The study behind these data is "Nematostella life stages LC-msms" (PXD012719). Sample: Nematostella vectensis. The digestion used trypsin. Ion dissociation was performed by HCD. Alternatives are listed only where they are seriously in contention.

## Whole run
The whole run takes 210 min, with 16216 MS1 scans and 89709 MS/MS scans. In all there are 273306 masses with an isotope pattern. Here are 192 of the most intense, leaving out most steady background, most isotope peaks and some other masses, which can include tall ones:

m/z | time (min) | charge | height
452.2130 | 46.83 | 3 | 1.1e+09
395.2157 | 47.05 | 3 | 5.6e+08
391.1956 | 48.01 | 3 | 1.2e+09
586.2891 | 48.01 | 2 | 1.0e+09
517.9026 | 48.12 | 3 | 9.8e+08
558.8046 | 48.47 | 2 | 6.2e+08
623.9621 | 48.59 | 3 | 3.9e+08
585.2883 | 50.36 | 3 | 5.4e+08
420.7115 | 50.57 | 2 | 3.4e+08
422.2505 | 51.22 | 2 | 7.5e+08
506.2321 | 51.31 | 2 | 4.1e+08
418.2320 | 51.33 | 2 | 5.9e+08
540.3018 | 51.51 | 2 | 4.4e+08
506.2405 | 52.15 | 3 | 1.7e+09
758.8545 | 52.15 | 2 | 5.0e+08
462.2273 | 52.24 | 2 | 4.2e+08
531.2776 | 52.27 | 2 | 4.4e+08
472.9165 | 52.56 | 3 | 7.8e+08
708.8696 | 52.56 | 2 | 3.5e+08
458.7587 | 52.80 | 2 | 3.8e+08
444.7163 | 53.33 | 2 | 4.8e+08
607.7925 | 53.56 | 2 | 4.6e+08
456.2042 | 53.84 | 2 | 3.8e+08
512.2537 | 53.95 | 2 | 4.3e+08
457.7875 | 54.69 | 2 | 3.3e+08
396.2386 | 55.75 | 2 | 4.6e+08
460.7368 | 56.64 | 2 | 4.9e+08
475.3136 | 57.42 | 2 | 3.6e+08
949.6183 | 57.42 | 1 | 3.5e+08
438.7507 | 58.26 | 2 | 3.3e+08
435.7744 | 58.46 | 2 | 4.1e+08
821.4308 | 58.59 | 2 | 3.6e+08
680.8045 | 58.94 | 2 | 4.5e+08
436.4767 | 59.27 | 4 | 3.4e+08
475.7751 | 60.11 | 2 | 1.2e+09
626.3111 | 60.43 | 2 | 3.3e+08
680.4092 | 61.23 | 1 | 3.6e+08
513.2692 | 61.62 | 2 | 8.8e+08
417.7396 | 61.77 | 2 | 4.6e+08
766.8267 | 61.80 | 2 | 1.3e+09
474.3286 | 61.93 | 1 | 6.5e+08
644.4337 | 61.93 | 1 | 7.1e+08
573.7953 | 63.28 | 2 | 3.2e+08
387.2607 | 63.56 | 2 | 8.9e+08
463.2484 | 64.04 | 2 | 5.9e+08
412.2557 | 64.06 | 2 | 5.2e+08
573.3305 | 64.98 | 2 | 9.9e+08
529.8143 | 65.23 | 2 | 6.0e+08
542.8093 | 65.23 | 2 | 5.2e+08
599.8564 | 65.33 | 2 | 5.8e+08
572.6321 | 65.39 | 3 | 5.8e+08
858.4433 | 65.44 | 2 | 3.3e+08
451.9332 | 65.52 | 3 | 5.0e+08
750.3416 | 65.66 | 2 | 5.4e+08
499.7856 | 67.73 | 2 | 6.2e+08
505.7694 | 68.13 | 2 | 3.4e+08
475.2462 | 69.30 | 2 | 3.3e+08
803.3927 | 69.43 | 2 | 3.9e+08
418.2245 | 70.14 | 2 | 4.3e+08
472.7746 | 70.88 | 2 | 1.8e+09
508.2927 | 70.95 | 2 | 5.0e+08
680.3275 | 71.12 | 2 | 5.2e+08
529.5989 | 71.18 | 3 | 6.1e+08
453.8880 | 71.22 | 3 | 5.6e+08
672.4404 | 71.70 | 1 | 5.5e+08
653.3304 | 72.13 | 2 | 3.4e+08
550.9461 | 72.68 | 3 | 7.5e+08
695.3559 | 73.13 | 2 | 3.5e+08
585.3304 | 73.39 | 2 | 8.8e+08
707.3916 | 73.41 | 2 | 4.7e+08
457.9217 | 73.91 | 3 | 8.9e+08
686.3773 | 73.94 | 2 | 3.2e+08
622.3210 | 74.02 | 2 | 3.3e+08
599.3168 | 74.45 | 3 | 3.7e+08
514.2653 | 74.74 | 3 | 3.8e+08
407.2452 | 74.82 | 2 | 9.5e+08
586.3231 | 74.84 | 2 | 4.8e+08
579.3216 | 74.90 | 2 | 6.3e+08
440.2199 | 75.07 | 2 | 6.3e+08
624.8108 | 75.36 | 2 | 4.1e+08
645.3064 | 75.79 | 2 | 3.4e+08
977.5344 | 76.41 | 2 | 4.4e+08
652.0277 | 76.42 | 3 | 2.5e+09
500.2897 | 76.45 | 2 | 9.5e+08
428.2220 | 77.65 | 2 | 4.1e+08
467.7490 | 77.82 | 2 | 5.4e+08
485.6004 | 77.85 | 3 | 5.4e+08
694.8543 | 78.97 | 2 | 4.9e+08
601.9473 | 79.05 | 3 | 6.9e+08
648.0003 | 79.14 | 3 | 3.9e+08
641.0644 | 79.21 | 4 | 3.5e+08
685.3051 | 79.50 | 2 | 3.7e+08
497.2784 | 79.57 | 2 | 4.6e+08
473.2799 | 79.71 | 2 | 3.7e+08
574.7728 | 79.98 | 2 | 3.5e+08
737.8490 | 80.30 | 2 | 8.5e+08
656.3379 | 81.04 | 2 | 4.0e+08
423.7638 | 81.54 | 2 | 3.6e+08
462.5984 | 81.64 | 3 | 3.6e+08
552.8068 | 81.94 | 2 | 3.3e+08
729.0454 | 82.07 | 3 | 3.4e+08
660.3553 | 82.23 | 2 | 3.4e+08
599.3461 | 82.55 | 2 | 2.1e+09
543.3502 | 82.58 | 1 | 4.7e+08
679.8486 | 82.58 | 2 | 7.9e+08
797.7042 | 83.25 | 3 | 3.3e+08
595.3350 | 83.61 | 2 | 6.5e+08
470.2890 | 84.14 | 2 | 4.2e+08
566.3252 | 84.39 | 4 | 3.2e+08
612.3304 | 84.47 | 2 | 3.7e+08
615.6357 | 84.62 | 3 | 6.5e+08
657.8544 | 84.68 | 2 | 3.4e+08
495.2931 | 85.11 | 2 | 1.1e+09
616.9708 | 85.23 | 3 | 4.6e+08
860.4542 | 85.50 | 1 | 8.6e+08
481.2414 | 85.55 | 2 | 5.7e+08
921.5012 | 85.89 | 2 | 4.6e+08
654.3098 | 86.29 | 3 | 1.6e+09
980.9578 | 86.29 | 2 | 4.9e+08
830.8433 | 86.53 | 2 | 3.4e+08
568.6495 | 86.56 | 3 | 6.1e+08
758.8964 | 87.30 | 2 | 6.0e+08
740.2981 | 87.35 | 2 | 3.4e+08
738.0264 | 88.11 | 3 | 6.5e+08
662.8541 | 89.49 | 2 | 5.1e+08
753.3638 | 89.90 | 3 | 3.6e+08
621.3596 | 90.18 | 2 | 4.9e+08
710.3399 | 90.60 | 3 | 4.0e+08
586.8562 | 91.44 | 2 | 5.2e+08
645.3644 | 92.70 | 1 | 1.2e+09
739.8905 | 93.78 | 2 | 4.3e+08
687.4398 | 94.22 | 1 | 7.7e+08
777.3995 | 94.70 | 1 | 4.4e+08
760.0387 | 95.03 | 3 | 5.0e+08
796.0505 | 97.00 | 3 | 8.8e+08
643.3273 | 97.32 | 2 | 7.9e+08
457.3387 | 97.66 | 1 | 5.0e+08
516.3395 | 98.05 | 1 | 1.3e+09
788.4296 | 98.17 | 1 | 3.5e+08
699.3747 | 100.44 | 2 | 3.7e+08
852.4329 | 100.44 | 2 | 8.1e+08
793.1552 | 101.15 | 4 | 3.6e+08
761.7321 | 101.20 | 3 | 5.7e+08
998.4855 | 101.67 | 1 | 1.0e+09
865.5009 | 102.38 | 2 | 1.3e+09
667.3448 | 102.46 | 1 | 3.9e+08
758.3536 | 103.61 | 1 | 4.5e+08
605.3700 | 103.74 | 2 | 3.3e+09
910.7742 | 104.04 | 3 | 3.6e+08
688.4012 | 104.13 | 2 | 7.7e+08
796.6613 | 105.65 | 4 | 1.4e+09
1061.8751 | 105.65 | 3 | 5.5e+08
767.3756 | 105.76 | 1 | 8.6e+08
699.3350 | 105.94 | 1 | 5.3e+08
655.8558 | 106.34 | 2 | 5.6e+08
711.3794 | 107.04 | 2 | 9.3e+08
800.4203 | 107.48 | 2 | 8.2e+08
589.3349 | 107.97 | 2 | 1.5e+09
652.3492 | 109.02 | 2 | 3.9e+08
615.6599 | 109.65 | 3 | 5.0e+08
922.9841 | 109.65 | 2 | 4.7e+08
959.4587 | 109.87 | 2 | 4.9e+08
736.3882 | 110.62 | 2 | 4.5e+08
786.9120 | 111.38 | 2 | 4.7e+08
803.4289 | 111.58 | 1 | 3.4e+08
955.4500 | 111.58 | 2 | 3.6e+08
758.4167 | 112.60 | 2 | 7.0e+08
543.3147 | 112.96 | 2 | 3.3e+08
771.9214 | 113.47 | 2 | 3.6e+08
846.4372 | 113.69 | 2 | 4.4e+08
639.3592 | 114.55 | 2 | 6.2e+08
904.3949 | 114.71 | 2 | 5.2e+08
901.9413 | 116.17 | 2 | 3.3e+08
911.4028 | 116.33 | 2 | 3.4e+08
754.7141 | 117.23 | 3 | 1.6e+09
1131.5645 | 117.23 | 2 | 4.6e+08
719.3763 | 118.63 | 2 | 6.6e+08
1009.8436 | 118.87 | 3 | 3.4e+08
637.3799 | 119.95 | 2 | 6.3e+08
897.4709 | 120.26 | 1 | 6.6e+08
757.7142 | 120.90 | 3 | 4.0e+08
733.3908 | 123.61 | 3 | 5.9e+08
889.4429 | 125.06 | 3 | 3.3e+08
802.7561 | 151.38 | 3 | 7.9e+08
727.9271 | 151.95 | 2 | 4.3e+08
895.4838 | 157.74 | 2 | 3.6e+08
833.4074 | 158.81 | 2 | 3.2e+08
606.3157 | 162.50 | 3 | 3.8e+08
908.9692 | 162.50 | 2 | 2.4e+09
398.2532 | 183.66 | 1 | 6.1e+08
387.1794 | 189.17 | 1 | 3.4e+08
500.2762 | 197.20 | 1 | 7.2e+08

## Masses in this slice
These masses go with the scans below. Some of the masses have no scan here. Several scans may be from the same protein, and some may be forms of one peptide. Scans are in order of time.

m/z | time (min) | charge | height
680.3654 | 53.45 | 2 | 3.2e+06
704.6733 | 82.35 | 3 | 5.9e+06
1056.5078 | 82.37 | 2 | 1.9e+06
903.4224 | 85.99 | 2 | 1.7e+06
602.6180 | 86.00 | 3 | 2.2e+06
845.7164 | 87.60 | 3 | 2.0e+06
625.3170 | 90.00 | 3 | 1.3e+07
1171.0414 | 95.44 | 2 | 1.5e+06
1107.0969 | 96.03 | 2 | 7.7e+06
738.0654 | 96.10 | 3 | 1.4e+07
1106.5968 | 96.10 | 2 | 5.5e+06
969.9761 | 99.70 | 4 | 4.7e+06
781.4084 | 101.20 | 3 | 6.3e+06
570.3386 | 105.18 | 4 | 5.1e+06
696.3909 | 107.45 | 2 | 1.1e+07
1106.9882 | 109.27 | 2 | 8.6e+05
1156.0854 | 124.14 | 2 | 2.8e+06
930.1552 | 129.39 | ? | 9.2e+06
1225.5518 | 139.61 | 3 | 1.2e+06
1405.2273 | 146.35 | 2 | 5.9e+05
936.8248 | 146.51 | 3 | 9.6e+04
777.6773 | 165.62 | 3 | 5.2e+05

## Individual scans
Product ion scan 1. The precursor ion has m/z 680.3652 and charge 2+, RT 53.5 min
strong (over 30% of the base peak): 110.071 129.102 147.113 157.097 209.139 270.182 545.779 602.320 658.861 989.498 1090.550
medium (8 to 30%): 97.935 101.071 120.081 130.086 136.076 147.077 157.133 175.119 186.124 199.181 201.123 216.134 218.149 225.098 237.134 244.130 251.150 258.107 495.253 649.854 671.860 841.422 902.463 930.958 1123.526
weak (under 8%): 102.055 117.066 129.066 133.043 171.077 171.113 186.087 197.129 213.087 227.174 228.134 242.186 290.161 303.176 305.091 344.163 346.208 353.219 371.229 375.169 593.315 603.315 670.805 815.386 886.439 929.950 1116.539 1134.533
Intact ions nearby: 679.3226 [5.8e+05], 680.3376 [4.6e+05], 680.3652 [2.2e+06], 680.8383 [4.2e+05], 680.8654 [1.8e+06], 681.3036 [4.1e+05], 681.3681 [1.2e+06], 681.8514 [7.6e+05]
Putative peptide: (+43.01)-LLTSGNKQEQAK (confidence 0.90)
Matched peaks: 129.102 [a1], 157.097 [b1], 270.182 [b2], 545.779 [y10 2+], 147.113 [y1], 989.498 [y9], 602.320 [y11 2+], 1090.550 [y10], 218.149 [y2], 130.086 [y1-NH3], 101.071 [imm(Q)], 495.253 [y9 2+], 902.463 [y8], 201.123 [y2-NH3], 258.107 [int(QE)], 353.219 [b3-H2O], 371.229 [b3], 603.315 [y5], 242.186 [a2], 102.055 [imm(E)], 346.208 [y3], 593.315 [y11-H2O 2+]

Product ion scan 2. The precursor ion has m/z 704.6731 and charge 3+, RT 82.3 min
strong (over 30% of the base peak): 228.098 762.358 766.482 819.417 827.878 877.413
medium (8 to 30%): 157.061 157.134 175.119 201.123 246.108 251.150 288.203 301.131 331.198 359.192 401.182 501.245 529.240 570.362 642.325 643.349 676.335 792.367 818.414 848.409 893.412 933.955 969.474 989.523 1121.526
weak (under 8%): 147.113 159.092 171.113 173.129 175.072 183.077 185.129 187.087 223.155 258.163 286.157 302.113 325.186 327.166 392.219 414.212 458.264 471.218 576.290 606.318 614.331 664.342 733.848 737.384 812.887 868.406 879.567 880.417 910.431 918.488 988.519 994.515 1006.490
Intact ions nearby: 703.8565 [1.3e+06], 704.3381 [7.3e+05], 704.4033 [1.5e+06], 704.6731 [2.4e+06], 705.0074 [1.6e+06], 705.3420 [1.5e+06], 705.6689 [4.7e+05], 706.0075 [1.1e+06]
Putative peptide: SSAIVMGDSIRDSEMASSLR (confidence 0.99)
Matched peaks: 877.413 [y16 2+], 827.878 [y15 2+], 762.358 [y14 2+], 228.098 [b3-H2O], 246.108 [b3], 676.335 [y12 2+], 933.955 [y17 2+], 359.192 [b4], 969.474 [y18 2+], 157.061 [b2-H2O], 331.198 [a4], 175.119 [y1], 288.203 [y2], 201.123 [int(SI)], 157.134 [int(AI-CO)], 173.129 [int(SI-CO)], 733.848 [y13 2+], 664.342 [y6], 458.264 [b5], 185.129 [int(AI)], 175.072 [b2], 868.406 [y16-H2O 2+], 880.417 [y8]

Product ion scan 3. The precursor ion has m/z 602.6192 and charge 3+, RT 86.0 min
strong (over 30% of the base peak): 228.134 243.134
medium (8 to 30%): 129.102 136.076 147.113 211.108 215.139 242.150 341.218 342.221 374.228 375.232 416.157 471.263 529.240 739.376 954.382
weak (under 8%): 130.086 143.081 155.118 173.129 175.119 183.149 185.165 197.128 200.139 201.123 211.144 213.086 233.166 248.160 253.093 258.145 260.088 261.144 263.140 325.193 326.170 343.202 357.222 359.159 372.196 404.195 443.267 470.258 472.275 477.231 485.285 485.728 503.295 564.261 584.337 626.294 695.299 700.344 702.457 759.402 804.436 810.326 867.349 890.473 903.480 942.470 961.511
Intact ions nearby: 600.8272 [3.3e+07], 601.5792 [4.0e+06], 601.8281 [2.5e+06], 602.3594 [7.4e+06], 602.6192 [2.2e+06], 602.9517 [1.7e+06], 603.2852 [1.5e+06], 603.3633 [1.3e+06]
Putative peptide: DHYLPILSGDMSSNEK (confidence 0.99)
Matched peaks: 529.240 [b4], 416.157 [b3], 129.102 [y1-H2O], 136.076 [imm(Y)], 739.376 [b6], 147.113 [y1], 954.382 [y9], 564.261 [y5], 626.294 [b5], 253.093 [b2], 867.349 [y8], 695.299 [y6], 130.086 [y1-NH3], 258.145 [y2-H2O], 260.088 [int(SGD)], 810.326 [y7], 477.231 [y4]

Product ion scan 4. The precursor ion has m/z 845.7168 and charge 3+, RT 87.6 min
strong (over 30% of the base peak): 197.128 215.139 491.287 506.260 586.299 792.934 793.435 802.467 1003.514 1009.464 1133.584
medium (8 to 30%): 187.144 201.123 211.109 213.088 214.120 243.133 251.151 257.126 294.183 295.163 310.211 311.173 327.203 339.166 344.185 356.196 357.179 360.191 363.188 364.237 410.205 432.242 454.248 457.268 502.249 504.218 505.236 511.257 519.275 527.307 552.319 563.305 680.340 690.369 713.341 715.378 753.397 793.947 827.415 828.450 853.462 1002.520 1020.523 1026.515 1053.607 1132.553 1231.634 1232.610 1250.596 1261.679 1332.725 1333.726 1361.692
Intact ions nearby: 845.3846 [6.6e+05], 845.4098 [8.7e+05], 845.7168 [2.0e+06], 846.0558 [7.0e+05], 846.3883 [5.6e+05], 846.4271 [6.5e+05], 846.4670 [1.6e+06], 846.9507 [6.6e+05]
Putative peptide: KPASGFYDTSDENLPDYQPDFK isolated at M+1 (confidence 0.45)
Matched peaks: 1009.464 [y8], 506.260 [y4], 294.183 [y2], 505.236 [y8 2+]

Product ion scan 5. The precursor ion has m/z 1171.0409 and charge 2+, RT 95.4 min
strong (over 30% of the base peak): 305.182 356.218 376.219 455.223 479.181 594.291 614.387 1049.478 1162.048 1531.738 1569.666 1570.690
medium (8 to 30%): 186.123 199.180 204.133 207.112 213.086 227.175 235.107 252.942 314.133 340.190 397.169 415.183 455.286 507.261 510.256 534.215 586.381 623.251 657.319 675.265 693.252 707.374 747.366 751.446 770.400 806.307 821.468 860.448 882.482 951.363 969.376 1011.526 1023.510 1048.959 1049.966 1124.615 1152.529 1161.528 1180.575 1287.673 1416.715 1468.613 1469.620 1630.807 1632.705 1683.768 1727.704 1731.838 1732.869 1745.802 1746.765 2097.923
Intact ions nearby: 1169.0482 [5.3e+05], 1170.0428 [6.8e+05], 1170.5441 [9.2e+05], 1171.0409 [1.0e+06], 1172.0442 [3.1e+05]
Putative peptide: SFEDMTVDEYLEMHPELKK (confidence 0.99)
Matched peaks: 614.387 [y5], 1531.738 [y12], 479.181 [b4], 235.107 [b2], 207.112 [a2], 882.482 [y7], 1630.807 [y13], 1416.715 [y11], 1011.526 [y8], 1731.838 [y14], 693.252 [b6-H2O], 1287.673 [y10], 751.446 [y6], 1124.615 [y9], 1727.704 [b14]

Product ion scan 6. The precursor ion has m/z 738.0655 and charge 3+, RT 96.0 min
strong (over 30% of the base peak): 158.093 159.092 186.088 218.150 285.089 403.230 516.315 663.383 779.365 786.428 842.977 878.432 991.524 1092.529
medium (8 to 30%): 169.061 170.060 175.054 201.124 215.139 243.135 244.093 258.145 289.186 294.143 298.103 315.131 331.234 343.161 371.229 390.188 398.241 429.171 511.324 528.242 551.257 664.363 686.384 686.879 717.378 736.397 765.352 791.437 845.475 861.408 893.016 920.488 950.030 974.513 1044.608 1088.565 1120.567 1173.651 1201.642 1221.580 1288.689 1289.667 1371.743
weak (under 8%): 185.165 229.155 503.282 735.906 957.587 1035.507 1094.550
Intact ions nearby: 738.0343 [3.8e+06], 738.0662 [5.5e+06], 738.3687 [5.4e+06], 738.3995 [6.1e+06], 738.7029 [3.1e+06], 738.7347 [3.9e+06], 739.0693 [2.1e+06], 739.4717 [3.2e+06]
Putative peptide: NAENVITVGILNEKVDENLK (confidence 0.99)
Matched peaks: 186.088 [b2], 158.093 [a2], 842.977 [y15 2+], 786.428 [y14 2+], 1371.743 [y12], 315.131 [b3], 1201.642 [y10], 686.384 [y12 2+], 1088.565 [y9], 528.242 [b5], 717.378 [y6], 429.171 [b4], 343.161 [int(ENV)], 258.145 [int(TVG)], 371.229 [int(ITVG)], 398.241 [int(GILN)], 169.061 [b2-NH3], 974.513 [y8], 298.103 [b3-NH3], 845.475 [y7], 503.282 [y4], 735.906 [y13 2+]

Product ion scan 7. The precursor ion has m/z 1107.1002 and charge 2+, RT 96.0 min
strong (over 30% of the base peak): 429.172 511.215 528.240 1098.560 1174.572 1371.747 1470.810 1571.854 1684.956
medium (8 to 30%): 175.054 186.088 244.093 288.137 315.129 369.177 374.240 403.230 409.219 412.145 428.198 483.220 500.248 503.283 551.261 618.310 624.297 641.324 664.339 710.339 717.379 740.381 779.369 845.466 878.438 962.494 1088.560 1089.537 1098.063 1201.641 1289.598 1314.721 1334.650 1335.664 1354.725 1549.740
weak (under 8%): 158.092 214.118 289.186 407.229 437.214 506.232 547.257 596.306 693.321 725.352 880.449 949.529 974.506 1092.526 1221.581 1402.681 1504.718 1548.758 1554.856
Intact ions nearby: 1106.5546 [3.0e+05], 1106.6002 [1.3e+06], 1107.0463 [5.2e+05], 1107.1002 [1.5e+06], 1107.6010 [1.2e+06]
Putative peptide: NAENVITVGILNEKVDENLK isolated at M+1 (confidence 0.99)
Matched peaks: 1371.747 [y12], 528.240 [b5], 1571.854 [y14], 1684.956 [y15], 511.215 [b5-NH3], 429.172 [b4], 1098.560 [precursor-NH3 2+ isotope], 1470.810 [y13], 186.088 [b2], 1201.641 [y10], 315.129 [b3], 1088.560 [y9], 641.324 [b6], 1098.063 [precursor-NH3 2+], 503.283 [y4], 618.310 [y5], 1314.721 [y11], 624.297 [b6-NH3], 500.248 [a5], 717.379 [y6], 244.093 [int(EN)], 412.145 [b4-NH3], 374.240 [y3], 1354.725 [y12-NH3], 845.466 [y7], 880.449 [b9-H2O], 158.092 [a2], 1554.856 [y14-NH3], 214.118 [int(NV)], 974.506 [y8], 725.352 [b7-NH3], 949.529 [y17 2+]

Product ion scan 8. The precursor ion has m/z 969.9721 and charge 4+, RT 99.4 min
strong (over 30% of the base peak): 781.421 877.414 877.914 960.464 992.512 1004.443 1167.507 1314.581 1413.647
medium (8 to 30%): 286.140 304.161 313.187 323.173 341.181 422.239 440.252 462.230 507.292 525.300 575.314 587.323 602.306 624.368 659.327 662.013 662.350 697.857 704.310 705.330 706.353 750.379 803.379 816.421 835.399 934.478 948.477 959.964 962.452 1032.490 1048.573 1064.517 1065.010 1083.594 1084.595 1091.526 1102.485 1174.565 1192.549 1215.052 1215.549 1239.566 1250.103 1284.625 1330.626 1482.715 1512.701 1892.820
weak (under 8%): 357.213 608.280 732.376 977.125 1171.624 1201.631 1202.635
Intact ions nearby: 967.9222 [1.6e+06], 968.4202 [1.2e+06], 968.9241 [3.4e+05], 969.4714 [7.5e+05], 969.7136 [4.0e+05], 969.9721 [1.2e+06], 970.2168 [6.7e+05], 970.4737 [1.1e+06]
Putative peptide: LRPGEIDPNPETKPARPDPIDMDEDELEMLSEAR isolated at M+1 (confidence 0.90)
Matched peaks: 781.421 [b7], 992.512 [b9], 1215.549 [y21 2+ isotope], 835.399 [y7], 662.350 [b18 3+ isotope], 706.353 [y6], 662.013 [b18 3+], 1192.549 [y10], 462.230 [y4], 1215.052 [y21 2+], 948.477 [y8], 575.314 [y5], 1512.701 [b27-NH3 2+], 1892.820 [y16], 1032.490 [y27 3+]

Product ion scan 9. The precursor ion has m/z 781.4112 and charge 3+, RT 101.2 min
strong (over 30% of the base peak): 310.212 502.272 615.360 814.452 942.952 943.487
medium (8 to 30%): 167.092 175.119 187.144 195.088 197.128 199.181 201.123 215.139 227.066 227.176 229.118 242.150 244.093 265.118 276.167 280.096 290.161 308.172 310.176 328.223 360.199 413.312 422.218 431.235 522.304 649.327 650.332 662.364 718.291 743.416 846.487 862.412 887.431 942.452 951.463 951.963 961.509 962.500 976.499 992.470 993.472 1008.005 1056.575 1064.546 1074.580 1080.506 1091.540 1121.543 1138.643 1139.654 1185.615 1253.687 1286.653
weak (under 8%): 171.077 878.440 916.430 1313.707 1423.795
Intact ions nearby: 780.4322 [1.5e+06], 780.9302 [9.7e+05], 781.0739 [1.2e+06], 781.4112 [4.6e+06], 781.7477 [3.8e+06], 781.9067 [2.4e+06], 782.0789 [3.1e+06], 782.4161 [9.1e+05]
Putative peptide: LTLLQSEDEKEIEAQIAAANR (confidence 0.99)
Matched peaks: 502.272 [y5], 310.212 [b3-H2O], 943.487 [y9], 615.360 [y6], 814.452 [y8], 942.952 [y17-NH3 2+], 431.235 [y4], 197.128 [b2-H2O], 887.431 [y16 2+], 215.139 [b2], 743.416 [y7], 199.181 [int(LL-CO)], 1056.575 [y10], 187.144 [a2], 951.963 [y17 2+ isotope], 175.119 [y1], 1185.615 [y11], 942.452 [y17-H2O 2+], 328.223 [b3], 1008.005 [y18 2+], 360.199 [y3], 951.463 [y17 2+], 227.176 [int(LL)], 1064.546 [y19 2+], 1286.653 [b11], 242.150 [int(LQ)], 1313.707 [y12]

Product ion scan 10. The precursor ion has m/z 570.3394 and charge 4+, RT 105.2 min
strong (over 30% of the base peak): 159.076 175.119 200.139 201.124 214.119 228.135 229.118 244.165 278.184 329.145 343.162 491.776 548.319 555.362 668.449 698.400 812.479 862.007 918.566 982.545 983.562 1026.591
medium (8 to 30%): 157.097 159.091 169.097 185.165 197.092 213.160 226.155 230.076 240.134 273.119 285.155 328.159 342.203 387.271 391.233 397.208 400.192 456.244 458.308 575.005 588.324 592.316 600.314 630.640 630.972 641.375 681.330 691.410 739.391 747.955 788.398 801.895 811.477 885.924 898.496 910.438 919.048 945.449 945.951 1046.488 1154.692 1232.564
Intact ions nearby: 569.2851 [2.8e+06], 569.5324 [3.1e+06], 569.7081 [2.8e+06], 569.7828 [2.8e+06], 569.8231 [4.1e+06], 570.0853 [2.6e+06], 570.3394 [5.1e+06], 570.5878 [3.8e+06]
Putative peptide: VNDLIVELNLKKDDLPAIVR isolated at M+1 (confidence 0.90)
Matched peaks: 555.362 [y5], 862.007 [y15 2+], 278.184 [y5 2+], 175.119 [y1], 812.479 [y14 2+], 343.162 [int(NDL)], 329.145 [b3], 1026.591 [y9], 668.449 [y6], 214.119 [b2], 397.208 [int(DLPA)], 747.955 [y13 2+], 458.308 [y4], 898.496 [y8], 575.005 [y15 3+], 342.203 [int(DLI)], 197.092 [b2-NH3], 456.244 [int(NDLI)], 691.410 [y12 2+], 1154.692 [y10], 387.271 [y3]

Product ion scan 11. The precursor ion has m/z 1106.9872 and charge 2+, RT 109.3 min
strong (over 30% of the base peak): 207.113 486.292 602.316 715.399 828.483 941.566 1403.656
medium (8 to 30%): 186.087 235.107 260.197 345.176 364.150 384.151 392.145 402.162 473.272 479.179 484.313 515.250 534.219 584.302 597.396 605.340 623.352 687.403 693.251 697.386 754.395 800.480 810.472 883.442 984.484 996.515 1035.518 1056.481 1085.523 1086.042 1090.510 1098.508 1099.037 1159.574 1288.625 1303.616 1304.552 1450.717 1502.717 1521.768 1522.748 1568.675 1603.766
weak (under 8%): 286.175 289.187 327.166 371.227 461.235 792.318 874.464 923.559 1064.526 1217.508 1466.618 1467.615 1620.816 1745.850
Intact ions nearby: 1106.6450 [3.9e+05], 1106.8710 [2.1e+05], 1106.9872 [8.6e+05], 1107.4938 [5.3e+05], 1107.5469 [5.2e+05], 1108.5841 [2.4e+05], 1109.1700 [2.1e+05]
Relative to scan 5, the neutral mass is about 128.11 Da lighter. The peaks in common include scan 5's b2 and b4. Shifted by that mass: scan 5's y5 to 486.292 (y4 here), y6 to 623.352 (y5 here), y9 to 996.515 (y8 here), y10 to 1159.574 (y9 here), y11 to 1288.625 (y10 here).
Putative peptide: SFEDMTVDEYLEMHPELK (confidence 0.90)
Matched peaks: 486.292 [y4], 1403.656 [y11], 207.113 [a2], 479.179 [b4], 1502.717 [y12], 1603.766 [y13], 235.107 [b2], 623.352 [y5], 883.442 [y7], 1159.574 [y9], 754.395 [y6], 1288.625 [y10], 260.197 [y2], 996.515 [y8], 605.340 [y5-H2O], 392.145 [int(FED)], 693.251 [b6-H2O], 364.150 [b3], 371.227 [y3-H2O], 792.318 [b7-H2O]

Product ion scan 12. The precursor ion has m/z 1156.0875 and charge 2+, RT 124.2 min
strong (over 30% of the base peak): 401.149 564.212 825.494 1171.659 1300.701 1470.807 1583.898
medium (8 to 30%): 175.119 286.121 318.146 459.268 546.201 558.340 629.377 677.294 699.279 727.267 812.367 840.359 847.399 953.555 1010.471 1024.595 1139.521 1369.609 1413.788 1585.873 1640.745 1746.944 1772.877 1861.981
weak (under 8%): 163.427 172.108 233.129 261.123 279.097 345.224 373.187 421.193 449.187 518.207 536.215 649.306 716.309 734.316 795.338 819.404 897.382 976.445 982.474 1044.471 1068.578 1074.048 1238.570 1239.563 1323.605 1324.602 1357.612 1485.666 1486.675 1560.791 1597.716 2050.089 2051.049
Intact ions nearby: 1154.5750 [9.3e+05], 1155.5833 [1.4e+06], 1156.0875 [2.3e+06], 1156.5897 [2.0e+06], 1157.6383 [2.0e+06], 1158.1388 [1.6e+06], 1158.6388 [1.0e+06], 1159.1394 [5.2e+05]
Putative peptide: YPGMDYIGIEFAQPVAVNAVR isolated at M+1 (confidence 0.99)
Matched peaks: 1470.807 [y14], 825.494 [y8], 1300.701 [y12], 1171.659 [y11], 401.149 [int(PGMD)], 564.212 [b5], 1583.898 [y15], 1024.595 [y10], 953.555 [y9], 812.367 [a7], 840.359 [b7], 629.377 [y6], 677.294 [int(PGMDYI)], 459.268 [y4], 1413.788 [y13], 699.279 [a6], 546.201 [b5-H2O], 175.119 [y1], 1746.944 [y16], 727.267 [b6], 318.146 [b3], 1010.471 [b9], 286.121 [int(PGM)], 1861.981 [y17], 1139.521 [b10], 558.340 [y5], 536.215 [a5], 421.193 [a4], 449.187 [b4], 897.382 [b8], 233.129 [a2], 1486.675 [b13 isotope], 261.123 [b2], 1074.048 [y20 2+], 1485.666 [b13], 345.224 [y3], 982.474 [a9], 1357.612 [b12], 279.097 [int(DY)]

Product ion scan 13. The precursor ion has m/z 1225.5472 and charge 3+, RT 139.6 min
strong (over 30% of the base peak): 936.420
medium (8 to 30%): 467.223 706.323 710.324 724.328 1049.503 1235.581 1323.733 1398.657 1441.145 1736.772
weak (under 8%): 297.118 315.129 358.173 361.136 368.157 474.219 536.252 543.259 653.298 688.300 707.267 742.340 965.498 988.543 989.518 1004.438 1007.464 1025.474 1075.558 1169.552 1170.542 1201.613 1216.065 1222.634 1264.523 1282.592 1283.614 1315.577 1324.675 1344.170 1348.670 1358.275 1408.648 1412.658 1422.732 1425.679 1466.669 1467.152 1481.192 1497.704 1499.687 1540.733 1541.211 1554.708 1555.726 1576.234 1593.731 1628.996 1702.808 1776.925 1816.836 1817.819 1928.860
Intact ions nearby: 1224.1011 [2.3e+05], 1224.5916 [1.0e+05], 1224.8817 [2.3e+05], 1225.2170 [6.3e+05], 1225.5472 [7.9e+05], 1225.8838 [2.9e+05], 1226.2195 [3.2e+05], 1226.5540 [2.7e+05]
Putative peptide: AFASTTYPGFPASNAFDGNEQTYWLPEGWYER isolated at M+2 (confidence 0.55); AFASTTYPGFPASNAFDGN(+0.98)EQTYWLPEGWYER isolated at M+1 (confidence 0.20)
Deamidation and a 13C precursor both add about 1 Da.
Matched peaks (first sequence): 936.420 [y7], 1049.503 [y8], 1235.581 [y9], 710.324 [y5], 1398.657 [y10], 467.223 [y3], 724.328 [b7-H2O], 1499.687 [y11], 742.340 [b7], 1025.474 [b10-H2O], 1466.669 [b15-NH3], 1412.658 [b14], 653.298 [y4], 1315.577 [y22 2+]

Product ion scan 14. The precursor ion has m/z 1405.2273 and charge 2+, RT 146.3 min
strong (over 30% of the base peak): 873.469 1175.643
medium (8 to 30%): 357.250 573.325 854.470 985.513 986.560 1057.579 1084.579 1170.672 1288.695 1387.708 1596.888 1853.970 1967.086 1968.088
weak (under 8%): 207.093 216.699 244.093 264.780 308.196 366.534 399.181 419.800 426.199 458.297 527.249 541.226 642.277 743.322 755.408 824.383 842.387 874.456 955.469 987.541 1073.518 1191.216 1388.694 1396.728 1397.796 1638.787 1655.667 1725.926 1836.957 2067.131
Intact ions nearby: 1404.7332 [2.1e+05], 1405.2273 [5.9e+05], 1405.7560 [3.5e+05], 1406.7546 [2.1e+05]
Putative peptide: TPAEQDTVLQEAQNILALSNVDTPLK isolated at M+1 (confidence 0.75); TPAEQDTVLQ(+0.98)EAQNILALSNVDTPLK (confidence 0.15)
Deamidation and a 13C precursor both add about 1 Da.
Matched peaks (first sequence): 873.469 [y8], 1057.579 [y10], 1968.088 [y18 isotope], 1170.672 [y11], 357.250 [y3], 854.470 [y16-H2O 2+], 1596.888 [y15], 986.560 [y9], 1967.086 [y18], 1853.970 [y17], 573.325 [y5], 642.277 [b6], 541.226 [int(PAEQD)], 842.387 [b8], 1725.926 [y16], 1638.787 [b15], 824.383 [b8-H2O], 743.322 [b7], 426.199 [int(PAEQ)], 244.093 [int(QD)], 1397.796 [y13], 458.297 [y4], 527.249 [b5], 399.181 [b4], 955.469 [b9], 1836.957 [y17-NH3]

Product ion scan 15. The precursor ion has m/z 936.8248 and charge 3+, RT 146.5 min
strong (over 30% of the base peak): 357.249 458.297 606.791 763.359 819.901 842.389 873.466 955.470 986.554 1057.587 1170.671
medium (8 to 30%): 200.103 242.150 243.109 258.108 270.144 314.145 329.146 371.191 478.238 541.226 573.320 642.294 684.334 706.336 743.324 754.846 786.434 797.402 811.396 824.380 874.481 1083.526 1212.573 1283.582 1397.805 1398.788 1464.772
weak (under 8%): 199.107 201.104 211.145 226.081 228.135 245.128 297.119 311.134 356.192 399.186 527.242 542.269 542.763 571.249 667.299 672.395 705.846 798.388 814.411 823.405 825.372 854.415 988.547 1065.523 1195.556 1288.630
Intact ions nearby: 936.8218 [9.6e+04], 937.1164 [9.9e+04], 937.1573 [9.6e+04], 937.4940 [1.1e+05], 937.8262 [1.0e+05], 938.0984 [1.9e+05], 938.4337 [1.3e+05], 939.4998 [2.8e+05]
Putative peptide: TPAEQDTVLQEAQNILALSNVDTPLK (confidence 0.98)
Matched peaks: 1170.671 [y11], 1057.587 [y10], 873.466 [y8], 842.389 [b8], 357.249 [y3], 986.554 [y9], 458.297 [y4], 955.470 [b9], 786.434 [y7], 1083.526 [b10], 824.380 [b8-H2O], 258.108 [int(EQ)], 1212.573 [b11], 314.145 [int(AQN)], 573.320 [y5], 243.109 [int(QN)], 242.150 [a3], 1397.805 [y13], 270.144 [b3], 200.103 [int(AQ)], 541.226 [int(PAEQD)], 743.324 [b7], 371.191 [a4], 329.146 [int(AEQ)], 1065.523 [b10-H2O], 527.242 [b5], 228.135 [int(NI)], 399.186 [b4], 356.192 [int(QNI)], 1195.556 [b11-NH3], 672.395 [y6], 311.134 [int(AEQ-H2O)], 199.107 [b2], 211.145 [int(PL)]

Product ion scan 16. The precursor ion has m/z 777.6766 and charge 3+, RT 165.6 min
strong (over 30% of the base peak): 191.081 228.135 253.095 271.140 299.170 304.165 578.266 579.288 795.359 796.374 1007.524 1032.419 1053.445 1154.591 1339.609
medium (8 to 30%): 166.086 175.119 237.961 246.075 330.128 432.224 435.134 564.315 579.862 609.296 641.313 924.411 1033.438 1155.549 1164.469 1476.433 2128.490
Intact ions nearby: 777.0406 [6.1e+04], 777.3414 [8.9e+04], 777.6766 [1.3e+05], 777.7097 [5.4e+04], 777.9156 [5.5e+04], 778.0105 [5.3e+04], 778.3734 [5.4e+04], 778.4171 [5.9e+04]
Putative peptide: AFVHWYVGEGMEEGEFSEAR isolated at M+1 (confidence 0.90)
Matched peaks: 795.359 [y7], 1053.445 [y9], 175.119 [y1], 641.313 [b5], 609.296 [y5], 924.411 [y8]

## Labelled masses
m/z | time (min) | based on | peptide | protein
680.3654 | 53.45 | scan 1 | (+43.01)-LLTSGNKQEQAK | 5'-nucleotidase (A7S7S9)
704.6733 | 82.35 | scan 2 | SSAIVMGDSIRDSEMASSLR | 5'-nucleotidase (A7S7S9)
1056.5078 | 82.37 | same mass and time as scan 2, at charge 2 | SSAIVMGDSIRDSEMASSLR | 5'-nucleotidase (A7S7S9)
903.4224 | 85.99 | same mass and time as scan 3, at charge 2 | DHYLPILSGDMSSNEK | 5'-nucleotidase (A7S7S9)
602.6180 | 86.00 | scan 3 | DHYLPILSGDMSSNEK | 5'-nucleotidase (A7S7S9)
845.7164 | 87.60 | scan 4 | KPASGFYDTSDENLPDYQPDFK isolated at M+1 (only a guess) | cdc5l, if the peptide is right
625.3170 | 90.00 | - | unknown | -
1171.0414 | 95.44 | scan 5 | SFEDMTVDEYLEMHPELKK | ATP synthase subunit d, mitochondrial (A7SNG9)
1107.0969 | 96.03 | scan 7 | NAENVITVGILNEKVDENLK isolated at M+1 | 5'-nucleotidase (A7S7S9)
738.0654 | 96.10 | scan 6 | NAENVITVGILNEKVDENLK | 5'-nucleotidase (A7S7S9)
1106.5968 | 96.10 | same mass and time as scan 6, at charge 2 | NAENVITVGILNEKVDENLK | 5'-nucleotidase (A7S7S9)
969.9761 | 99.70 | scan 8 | LRPGEIDPNPETKPARPDPIDMDEDELEMLSEAR isolated at M+1 | cdc5l
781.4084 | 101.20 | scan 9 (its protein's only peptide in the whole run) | LTLLQSEDEKEIEAQIAAANR | C-type lectin domain-containing protein (A7RLP1) (rests on one peptide)
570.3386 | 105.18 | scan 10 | VNDLIVELNLKKDDLPAIVR isolated at M+1 | 5'-nucleotidase (A7S7S9)
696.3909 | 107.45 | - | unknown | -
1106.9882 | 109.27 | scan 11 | SFEDMTVDEYLEMHPELK | ATP synthase subunit d, mitochondrial (A7SNG9)
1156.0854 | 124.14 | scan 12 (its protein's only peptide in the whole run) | YPGMDYIGIEFAQPVAVNAVR isolated at M+1 | C-type lectin domain-containing protein (A7RLP1) (rests on one peptide)
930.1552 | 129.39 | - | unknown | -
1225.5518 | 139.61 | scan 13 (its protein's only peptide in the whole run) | AFASTTYPGFPASNAFDGNEQTYWLPEGWYER isolated at M+2 (uncertain) | C-type lectin domain-containing protein (A7RLP1), if the peptide is right (rests on one peptide)
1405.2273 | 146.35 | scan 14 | TPAEQDTVLQEAQNILALSNVDTPLK isolated at M+1 (uncertain) | cdc5l
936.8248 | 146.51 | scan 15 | TPAEQDTVLQEAQNILALSNVDTPLK | cdc5l
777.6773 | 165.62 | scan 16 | AFVHWYVGEGMEEGEFSEAR isolated at M+1 | Tubulin alpha chain (A7SDY3)

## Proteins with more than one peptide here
- Scans 1, 2, 3, 6, 7 and 10: 5 peptides of 5'-nucleotidase (NEMVEDRAFT_v1g243427, A7S7S9). These scans cover residues 115-130, 141-160, 230-241 and 253-292 of its 322 residues.
- Scans 5 and 11: 2 peptides of ATP synthase subunit d, mitochondrial (NEMVEDRAFT_v1g191692, A7SNG9). These scans cover residues 127-145 of its 157 residues.
- Scans 8, 14 and 15: 2 peptides of Cell division cycle 5-related protein (cdc5l, A7SD85). These scans cover residues 123-156 and 355-380 of its 805 residues. Scan 4 may belong here too.
- Scans 9 and 12: 2 peptides of C-type lectin domain-containing protein (NEMVEDRAFT_v1g198924, A7RLP1). These scans cover residues 423-443 and 1032-1052 of its 1145 residues. Scan 13 may belong here too.